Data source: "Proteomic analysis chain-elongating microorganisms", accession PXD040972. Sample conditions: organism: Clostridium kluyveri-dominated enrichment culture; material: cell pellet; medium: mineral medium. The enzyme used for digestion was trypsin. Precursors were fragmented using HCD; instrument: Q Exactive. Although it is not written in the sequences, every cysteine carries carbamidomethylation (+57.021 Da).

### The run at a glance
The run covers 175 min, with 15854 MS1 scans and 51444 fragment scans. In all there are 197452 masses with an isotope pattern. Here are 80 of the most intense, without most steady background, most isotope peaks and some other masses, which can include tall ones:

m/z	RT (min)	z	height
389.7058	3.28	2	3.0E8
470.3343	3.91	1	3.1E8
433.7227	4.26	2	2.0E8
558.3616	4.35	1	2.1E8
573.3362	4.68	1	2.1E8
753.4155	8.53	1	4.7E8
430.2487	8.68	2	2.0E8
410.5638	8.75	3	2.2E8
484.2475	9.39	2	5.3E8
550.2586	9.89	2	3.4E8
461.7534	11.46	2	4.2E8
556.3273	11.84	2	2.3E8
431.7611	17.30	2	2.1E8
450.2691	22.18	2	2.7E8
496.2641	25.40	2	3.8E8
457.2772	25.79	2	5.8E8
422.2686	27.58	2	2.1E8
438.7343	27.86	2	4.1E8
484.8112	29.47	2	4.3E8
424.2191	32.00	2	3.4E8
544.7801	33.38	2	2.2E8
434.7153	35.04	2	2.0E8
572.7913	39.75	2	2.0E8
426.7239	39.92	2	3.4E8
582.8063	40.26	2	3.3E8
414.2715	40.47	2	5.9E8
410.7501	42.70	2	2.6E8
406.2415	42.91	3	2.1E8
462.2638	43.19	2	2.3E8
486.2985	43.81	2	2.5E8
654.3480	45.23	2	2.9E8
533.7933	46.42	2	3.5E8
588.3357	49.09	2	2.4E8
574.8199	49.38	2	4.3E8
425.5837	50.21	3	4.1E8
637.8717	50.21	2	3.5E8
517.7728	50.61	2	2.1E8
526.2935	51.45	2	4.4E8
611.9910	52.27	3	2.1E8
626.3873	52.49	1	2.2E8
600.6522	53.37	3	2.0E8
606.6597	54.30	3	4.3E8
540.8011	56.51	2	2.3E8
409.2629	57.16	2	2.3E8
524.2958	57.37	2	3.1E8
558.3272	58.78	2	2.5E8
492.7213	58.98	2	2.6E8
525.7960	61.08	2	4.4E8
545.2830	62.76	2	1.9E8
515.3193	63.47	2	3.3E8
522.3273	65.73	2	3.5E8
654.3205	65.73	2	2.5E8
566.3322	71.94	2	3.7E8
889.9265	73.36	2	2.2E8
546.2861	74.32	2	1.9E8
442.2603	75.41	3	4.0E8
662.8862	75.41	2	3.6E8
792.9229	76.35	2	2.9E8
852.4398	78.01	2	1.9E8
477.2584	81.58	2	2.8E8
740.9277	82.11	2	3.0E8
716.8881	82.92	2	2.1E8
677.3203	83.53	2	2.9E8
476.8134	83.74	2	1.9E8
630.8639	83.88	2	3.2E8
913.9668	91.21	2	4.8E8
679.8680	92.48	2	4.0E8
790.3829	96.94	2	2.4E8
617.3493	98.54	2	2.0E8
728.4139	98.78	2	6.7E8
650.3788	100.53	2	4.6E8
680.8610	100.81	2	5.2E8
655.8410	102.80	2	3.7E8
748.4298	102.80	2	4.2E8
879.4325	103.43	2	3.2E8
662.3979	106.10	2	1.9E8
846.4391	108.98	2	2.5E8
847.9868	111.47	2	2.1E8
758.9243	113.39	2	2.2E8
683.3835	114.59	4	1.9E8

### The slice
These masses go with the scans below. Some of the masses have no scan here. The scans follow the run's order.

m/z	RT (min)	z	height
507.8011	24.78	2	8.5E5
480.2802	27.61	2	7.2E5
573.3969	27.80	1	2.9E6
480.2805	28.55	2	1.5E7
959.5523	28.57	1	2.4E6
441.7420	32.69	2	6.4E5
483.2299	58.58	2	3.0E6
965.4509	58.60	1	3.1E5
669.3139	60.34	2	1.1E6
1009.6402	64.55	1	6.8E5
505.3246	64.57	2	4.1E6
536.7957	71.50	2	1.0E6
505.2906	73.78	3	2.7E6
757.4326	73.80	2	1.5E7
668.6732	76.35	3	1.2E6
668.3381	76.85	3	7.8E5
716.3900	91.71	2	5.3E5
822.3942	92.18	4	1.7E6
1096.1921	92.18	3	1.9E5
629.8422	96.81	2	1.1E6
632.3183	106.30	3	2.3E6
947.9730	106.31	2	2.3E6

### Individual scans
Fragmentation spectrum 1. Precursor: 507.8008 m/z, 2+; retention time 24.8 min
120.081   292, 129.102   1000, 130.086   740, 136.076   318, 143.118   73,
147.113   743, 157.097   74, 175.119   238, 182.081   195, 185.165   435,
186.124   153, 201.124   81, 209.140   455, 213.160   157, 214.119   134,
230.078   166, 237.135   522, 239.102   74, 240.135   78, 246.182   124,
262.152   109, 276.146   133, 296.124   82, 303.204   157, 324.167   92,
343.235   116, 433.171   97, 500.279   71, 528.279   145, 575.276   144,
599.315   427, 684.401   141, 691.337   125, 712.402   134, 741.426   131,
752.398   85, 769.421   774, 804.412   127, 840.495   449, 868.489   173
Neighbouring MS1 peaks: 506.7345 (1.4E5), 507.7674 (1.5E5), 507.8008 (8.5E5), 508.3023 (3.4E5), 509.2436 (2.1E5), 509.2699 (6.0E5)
Putative peptide: RLEEALGVK - confident, 99%
Interpreted peaks: 129.102 = y1-H2O, 769.421 = b7, 147.113 = y1, 130.086 = y1-NH3, 840.495 = a8, 599.315 = b5, 868.489 = b8, 303.204 = y3, 528.279 = b4, 684.401 = a6, 712.402 = b6, 741.426 = a7, 246.182 = y2, 752.398 = b7-NH3, 157.097 = int GV

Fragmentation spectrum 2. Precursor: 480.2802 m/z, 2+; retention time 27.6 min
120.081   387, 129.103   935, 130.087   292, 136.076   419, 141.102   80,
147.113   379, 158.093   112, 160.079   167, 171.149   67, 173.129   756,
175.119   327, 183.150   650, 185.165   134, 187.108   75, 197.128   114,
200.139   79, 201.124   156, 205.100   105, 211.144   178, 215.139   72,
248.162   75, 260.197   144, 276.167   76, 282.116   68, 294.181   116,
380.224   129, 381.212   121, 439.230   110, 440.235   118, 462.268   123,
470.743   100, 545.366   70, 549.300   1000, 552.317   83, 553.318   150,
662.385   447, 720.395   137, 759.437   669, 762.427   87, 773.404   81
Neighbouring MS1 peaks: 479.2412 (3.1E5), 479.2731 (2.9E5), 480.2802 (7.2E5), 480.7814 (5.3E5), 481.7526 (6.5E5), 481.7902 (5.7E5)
Putative peptide: TVPLSTSVR - confident, 99%
Interpreted peaks: 549.300 = y5, 173.129 = a2, 759.437 = y7, 662.385 = y6, 175.119 = y1, 201.124 = b2, 380.224 = y7++, 462.268 = y4, 158.093 = y1-NH3

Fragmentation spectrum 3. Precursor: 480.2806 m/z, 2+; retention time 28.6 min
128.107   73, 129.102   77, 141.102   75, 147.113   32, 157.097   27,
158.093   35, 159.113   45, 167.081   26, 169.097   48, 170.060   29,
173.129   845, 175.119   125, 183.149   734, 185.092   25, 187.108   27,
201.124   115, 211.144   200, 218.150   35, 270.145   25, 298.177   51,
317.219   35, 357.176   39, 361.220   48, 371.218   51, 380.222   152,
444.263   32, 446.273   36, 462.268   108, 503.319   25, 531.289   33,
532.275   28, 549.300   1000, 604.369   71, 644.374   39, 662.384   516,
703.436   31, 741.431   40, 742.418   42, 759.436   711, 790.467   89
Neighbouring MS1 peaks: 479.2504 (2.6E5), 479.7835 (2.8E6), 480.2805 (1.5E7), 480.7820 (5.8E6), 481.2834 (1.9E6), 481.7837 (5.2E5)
Same precursor as scan 2. The peaks in common include that scan's b2, y1, y4, y5, y6, y7 and y7++.
Putative peptide: TVPLSTSVR - confident, 99%
Interpreted peaks: 549.300 = y5, 173.129 = a2, 183.149 = int PL-CO, 759.436 = y7, 662.384 = y6, 211.144 = int PL, 380.222 = y7++, 175.119 = y1, 201.124 = b2, 462.268 = y4, 298.177 = b3, 371.218 = y7-H2O++, 361.220 = y3, 169.097 = int SV-H2O, 159.113 = int SV-CO, 741.431 = y7-H2O, 644.374 = y6-H2O, 158.093 = y1-NH3, 531.289 = y5-H2O, 532.275 = y5-NH3, 187.108 = int SV

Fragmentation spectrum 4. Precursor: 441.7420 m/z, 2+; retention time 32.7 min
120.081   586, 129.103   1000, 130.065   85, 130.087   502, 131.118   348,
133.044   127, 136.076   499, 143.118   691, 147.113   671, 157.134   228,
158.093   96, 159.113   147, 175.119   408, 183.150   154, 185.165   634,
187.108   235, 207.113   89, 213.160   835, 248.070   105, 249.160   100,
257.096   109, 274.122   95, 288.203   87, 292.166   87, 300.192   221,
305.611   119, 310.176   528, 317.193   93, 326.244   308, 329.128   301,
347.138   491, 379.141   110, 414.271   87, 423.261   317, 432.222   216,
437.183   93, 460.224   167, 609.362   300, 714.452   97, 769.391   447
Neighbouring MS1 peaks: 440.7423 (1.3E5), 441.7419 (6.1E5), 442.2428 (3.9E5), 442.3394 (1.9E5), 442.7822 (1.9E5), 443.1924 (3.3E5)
Putative peptide: ICSVLYK - confident, 99%
Interpreted peaks: 129.103 = y1-H2O, 147.113 = y1, 310.176 = y2, 130.087 = y1-NH3, 136.076 = imm. Y, 347.138 = int CSV, 769.391 = y6, 423.261 = y3, 329.128 = int CSV-H2O, 609.362 = y5, 300.192 = int SVL, 460.224 = b4, 133.044 = imm. C(cam), 274.122 = b2, 292.166 = y2-H2O

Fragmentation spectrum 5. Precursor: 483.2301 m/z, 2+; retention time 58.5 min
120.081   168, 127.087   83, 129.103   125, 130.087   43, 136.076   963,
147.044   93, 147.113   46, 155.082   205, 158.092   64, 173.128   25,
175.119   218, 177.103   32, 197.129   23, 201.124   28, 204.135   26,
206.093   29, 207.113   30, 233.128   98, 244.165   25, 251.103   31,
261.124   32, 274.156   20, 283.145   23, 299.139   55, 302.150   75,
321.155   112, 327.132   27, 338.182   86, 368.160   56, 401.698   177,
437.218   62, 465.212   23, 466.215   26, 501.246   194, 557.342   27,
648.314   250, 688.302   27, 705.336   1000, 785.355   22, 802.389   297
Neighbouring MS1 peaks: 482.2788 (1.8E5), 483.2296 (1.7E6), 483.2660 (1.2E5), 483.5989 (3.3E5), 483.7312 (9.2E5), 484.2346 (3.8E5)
Putative peptide: YPGFYYR - confident, 99%
Interpreted peaks: 705.336 = y5, 136.076 = imm. Y, 802.389 = y6, 648.314 = y4, 175.119 = y1, 155.082 = int PG, 501.246 = y3, 401.698 = y6++, 120.081 = imm. F, 321.155 = y2-NH3, 233.128 = a2, 338.182 = y2, 127.087 = int PG-CO, 302.150 = int PGF, 158.092 = y1-NH3, 437.218 = a4, 368.160 = int GFY, 299.139 = int YY-CO, 261.124 = b2, 327.132 = int YY, 465.212 = b4, 785.355 = y6-NH3

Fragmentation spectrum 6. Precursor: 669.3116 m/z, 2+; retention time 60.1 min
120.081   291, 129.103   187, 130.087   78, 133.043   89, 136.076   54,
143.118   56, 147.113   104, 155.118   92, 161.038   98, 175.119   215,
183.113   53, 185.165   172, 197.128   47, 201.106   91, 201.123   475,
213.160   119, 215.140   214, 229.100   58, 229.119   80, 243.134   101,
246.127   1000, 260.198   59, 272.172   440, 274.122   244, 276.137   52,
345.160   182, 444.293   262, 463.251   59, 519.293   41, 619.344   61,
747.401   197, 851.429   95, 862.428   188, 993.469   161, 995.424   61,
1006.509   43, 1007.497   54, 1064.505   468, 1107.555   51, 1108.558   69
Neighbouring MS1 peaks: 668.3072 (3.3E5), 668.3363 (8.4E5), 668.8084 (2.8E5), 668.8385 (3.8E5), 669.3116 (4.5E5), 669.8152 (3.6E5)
Putative peptide: CIAMDSTDGLVR - confident, 99%
Interpreted peaks: 246.127 = a2, 1064.505 = y10, 444.293 = y4, 274.122 = b2, 175.119 = y1, 747.401 = y7, 862.428 = y8, 345.160 = b3, 185.165 = int LV-CO, 993.469 = y9, 213.160 = int LV, 133.043 = a1

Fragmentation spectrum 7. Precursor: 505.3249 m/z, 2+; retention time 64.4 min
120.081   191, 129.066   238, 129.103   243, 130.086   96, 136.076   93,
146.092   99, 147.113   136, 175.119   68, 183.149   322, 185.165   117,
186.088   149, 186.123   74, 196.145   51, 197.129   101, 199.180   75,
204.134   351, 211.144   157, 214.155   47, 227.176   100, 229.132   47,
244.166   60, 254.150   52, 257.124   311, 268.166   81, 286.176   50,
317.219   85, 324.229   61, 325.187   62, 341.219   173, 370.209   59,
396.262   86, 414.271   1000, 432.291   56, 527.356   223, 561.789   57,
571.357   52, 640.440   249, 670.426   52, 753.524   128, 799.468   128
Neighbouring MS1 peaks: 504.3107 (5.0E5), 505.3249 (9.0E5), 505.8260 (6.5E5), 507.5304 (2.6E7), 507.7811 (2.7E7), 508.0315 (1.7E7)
Putative peptide: AGQILLPLGK - confident, 99%
Interpreted peaks: 414.271 = y4, 204.134 = y2, 183.149 = int LP-CO, 257.124 = b3, 640.440 = y6, 129.103 = y1-H2O, 129.066 = b2, 527.356 = y5, 211.144 = int LP, 186.088 = int GQ, 147.113 = y1, 753.524 = y7, 227.176 = int IL, 130.086 = y1-NH3, 396.262 = y4-H2O, 317.219 = y3, 268.166 = int PLG, 199.180 = int IL-CO, 186.123 = y2-H2O, 324.229 = int LLP, 370.209 = b4, 229.132 = a3

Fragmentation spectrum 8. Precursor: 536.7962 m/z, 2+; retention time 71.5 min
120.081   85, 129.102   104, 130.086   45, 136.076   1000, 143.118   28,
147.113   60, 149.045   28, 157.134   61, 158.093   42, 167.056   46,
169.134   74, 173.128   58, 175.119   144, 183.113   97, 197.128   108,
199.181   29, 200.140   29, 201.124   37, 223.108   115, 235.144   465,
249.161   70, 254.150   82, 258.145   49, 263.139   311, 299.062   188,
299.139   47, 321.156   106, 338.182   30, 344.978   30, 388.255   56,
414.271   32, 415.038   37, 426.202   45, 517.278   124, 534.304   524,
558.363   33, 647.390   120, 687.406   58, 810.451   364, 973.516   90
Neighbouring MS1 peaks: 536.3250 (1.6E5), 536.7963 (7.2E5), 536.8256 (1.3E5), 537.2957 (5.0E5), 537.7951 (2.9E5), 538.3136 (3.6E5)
Putative peptide: VYYIPVYR - confident, 99%
Interpreted peaks: 136.076 = imm. Y, 534.304 = y4, 235.144 = a2, 810.451 = y6, 263.139 = b2, 175.119 = y1, 517.278 = y4-NH3, 647.390 = y5, 197.128 = int PV, 321.156 = y2-NH3, 973.516 = y7, 169.134 = int PV-CO, 426.202 = b3, 158.093 = y1-NH3, 338.182 = y2

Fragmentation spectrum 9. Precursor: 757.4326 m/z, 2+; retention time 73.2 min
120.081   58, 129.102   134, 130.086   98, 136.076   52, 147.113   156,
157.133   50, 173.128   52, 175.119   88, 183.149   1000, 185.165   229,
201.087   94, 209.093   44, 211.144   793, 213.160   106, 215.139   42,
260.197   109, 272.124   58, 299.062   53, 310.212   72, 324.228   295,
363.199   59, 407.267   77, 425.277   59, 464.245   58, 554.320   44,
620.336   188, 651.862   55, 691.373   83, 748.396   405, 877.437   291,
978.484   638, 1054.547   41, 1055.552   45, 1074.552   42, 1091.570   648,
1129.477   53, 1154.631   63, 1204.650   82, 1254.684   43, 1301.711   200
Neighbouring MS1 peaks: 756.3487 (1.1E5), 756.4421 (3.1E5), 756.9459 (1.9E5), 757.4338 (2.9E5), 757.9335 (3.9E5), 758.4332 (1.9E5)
Putative peptide: IVPILTEGAGVTTSR - confident, 99%
Interpreted peaks: 183.149 = int PI-CO, 211.144 = int PI, 1091.570 = y11, 978.484 = y10, 748.396 = y8, 324.228 = int PIL, 877.437 = y9, 185.165 = a2, 1301.711 = y13, 620.336 = y6, 213.160 = b2, 175.119 = y1, 691.373 = y7, 1204.650 = y12, 310.212 = b3, 425.277 = int PILT, 363.199 = y3, 464.245 = y4, 554.320 = int PILTE, 1074.552 = y11-NH3, 215.139 = int LT

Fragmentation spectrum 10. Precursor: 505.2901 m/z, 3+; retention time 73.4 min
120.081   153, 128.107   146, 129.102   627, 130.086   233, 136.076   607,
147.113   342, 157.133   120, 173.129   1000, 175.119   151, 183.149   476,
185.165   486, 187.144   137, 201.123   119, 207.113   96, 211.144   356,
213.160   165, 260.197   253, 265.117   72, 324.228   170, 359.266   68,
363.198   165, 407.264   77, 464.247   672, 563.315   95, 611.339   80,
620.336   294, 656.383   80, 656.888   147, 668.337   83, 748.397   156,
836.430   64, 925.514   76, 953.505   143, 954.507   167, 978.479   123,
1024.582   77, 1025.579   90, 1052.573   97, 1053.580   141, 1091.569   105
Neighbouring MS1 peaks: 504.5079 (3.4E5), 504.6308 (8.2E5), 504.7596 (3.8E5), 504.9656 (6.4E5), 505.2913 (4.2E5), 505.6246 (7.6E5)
The same neutral mass as scan 9, at another charge and at about the same time. The peaks in common include scan 9's b2, y1, y3, y4, y6, y8, y10 and y11.
Putative peptide: IVPILTEGAGVTTSR - confident, 99%
Interpreted peaks: 464.247 = y4, 185.165 = a2, 620.336 = y6, 324.228 = int PIL, 213.160 = b2, 363.198 = y3, 748.397 = y8, 175.119 = y1, 978.479 = y10, 1091.569 = y11, 563.315 = y5, 611.339 = int PILTEG

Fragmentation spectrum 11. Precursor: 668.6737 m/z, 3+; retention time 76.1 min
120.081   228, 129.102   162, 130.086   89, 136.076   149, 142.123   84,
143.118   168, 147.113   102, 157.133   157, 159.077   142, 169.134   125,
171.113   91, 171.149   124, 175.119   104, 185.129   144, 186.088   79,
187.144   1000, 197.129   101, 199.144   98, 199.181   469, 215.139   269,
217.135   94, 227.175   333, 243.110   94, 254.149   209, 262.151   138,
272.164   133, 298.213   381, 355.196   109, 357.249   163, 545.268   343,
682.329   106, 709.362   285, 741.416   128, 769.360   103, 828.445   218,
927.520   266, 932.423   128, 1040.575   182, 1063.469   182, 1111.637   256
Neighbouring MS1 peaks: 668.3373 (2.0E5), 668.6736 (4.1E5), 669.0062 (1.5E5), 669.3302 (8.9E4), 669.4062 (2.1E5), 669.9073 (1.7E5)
Putative peptide: TIGTILGGQVMYSHPGESR via the M+1 peak - confident, 99%
Interpreted peaks: 187.144 = a2, 545.268 = y5, 215.139 = b2, 254.149 = b3-H2O, 1063.469 = y9, 136.076 = imm. Y, 262.151 = y2, 272.164 = b3, 932.423 = y8, 355.196 = b4-H2O, 682.329 = y6, 175.119 = y1, 769.360 = y7, 197.129 = b2-H2O, 243.110 = int GGQ

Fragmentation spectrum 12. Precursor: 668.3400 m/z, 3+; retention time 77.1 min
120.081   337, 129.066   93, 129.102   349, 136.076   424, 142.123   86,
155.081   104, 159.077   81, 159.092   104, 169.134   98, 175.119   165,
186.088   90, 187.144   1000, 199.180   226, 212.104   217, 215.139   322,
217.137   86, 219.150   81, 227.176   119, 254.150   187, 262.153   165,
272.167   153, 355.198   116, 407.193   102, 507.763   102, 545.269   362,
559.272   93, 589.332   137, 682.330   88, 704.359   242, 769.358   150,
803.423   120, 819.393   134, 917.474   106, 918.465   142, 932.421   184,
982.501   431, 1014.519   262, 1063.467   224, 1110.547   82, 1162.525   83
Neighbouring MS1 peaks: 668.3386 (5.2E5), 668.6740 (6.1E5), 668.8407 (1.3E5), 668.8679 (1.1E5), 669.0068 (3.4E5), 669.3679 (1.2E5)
Putative peptide: TIGTILGGQVMYSHPGESR - confident, 99%
Interpreted peaks: 187.144 = a2, 136.076 = imm. Y, 545.269 = y5, 215.139 = b2, 199.180 = int IL-CO, 1063.467 = y9, 254.150 = b3-H2O, 932.421 = y8, 262.153 = y2, 175.119 = y1, 769.358 = y7, 227.176 = int IL, 355.198 = b4-H2O, 155.081 = int PG, 186.088 = int GQ, 682.330 = y6, 1162.525 = y10, 159.077 = int GT

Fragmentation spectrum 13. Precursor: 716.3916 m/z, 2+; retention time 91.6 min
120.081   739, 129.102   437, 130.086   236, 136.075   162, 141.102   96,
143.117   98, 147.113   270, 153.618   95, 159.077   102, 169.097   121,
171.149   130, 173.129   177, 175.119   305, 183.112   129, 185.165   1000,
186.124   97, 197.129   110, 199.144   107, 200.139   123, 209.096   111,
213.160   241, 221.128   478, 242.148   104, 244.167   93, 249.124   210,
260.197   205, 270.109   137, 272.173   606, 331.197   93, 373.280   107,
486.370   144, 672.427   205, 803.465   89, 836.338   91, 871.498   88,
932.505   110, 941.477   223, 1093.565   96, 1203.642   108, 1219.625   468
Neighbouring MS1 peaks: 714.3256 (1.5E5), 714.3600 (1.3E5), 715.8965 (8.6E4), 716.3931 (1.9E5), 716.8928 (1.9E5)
Putative peptide: IVGTEEMGELIIK - confident, 99%
Interpreted peaks: 185.165 = a2, 1219.625 = y11, 129.102 = y1-H2O, 147.113 = y1, 213.160 = b2, 130.086 = y1-NH3, 260.197 = y2, 672.427 = y6, 486.370 = y4, 932.505 = y8, 373.280 = y3, 803.465 = y7

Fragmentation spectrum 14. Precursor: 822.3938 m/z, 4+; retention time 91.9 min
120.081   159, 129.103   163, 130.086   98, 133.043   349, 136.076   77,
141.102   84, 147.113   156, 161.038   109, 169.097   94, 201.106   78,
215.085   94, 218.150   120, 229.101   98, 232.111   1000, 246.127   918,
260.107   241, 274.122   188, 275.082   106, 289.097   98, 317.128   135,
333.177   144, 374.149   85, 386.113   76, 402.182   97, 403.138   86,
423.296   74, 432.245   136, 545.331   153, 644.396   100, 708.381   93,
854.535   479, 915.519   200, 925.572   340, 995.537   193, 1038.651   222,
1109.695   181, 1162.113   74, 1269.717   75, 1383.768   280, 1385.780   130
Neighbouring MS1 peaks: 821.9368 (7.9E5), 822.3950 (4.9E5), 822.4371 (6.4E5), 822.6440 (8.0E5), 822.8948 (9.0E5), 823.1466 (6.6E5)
Putative peptide: CIQCNQCSFVCPHAAIRPVLTNAEELAK - fairly confident, 90%
Interpreted peaks: 246.127 = a2, 133.043 = a1, 915.519 = y17++, 995.537 = y18++, 274.122 = b2, 129.103 = y1-H2O, 120.081 = imm. F, 147.113 = y1, 218.150 = y2, 130.086 = y1-NH3, 402.182 = b3, 403.138 = int QCN, 1162.113 = y21++

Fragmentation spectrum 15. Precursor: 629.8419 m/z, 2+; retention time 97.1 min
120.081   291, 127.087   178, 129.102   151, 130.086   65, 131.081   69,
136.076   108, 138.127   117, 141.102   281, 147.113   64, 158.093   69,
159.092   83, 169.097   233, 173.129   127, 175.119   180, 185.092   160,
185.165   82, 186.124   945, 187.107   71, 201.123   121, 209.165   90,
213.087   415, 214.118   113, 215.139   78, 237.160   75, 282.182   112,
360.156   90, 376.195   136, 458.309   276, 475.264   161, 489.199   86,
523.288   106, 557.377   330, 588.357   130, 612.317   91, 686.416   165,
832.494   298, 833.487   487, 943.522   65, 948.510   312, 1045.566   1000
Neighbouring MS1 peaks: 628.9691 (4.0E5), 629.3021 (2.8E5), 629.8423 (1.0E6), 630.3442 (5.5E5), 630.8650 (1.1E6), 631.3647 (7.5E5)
Putative peptide: NVPDFEVGLLR - confident, 99%
Interpreted peaks: 1045.566 = y9, 186.124 = a2, 833.487 = y7, 213.087 = int PD, 557.377 = y5, 948.510 = y8, 120.081 = imm. F, 458.309 = y4, 175.119 = y1, 686.416 = y6, 185.092 = int PD-CO, 214.118 = b2, 523.288 = y9++, 360.156 = int PDF, 489.199 = int PDFE, 158.093 = y1-NH3

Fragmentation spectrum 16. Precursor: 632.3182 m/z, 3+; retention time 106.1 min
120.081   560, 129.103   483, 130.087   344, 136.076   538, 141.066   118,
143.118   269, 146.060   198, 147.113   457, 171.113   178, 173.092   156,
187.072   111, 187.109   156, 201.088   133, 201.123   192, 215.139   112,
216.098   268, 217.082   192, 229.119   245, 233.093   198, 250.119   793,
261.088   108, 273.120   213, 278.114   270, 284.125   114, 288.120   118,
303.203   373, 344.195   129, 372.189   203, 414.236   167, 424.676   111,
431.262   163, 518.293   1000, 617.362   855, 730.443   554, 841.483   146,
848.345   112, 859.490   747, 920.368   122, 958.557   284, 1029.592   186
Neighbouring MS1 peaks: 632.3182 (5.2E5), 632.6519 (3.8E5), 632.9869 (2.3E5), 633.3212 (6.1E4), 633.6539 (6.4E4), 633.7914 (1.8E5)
Putative peptide: NYSEAETAAVELVSQGVK - confident, 99%
Interpreted peaks: 518.293 = y5, 617.362 = y6, 250.119 = a2, 859.490 = y8, 730.443 = y7, 136.076 = imm. Y, 129.103 = y1-H2O, 147.113 = y1, 303.203 = y3, 130.087 = y1-NH3, 958.557 = y9, 278.114 = b2, 143.118 = int AV-CO, 216.098 = int SQ, 229.119 = int VE, 273.120 = int SQG, 372.189 = int VSQG, 217.082 = int SE, 201.123 = int VE-CO, 1029.592 = y10, 171.113 = int AV, 414.236 = y4-NH3, 431.262 = y4, 187.109 = int VS, 173.092 = int TA, 841.483 = y8-H2O, 201.088 = int EA, 920.368 = b9-NH3, 288.120 = int SEA, 848.345 = b8-H2O, 261.088 = b2-NH3

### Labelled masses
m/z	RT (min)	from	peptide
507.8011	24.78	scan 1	RLEEALGVK
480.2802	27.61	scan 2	TVPLSTSVR
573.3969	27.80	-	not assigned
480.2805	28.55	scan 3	TVPLSTSVR
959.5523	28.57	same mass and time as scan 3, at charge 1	TVPLSTSVR
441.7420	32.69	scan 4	ICSVLYK
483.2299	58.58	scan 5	YPGFYYR
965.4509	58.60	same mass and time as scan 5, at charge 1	YPGFYYR
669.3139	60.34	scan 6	CIAMDSTDGLVR
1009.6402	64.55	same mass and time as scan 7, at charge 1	AGQILLPLGK
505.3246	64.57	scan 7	AGQILLPLGK
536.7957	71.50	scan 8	VYYIPVYR
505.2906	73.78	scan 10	IVPILTEGAGVTTSR
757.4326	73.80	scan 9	IVPILTEGAGVTTSR
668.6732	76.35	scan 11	TIGTILGGQVMYSHPGESR via the M+1 peak
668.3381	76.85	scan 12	TIGTILGGQVMYSHPGESR
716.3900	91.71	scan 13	IVGTEEMGELIIK
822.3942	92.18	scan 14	CIQCNQCSFVCPHAAIRPVLTNAEELAK
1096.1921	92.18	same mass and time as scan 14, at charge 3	CIQCNQCSFVCPHAAIRPVLTNAEELAK
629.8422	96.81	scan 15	NVPDFEVGLLR
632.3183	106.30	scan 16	NYSEAETAAVELVSQGVK
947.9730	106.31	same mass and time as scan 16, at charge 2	NYSEAETAAVELVSQGVK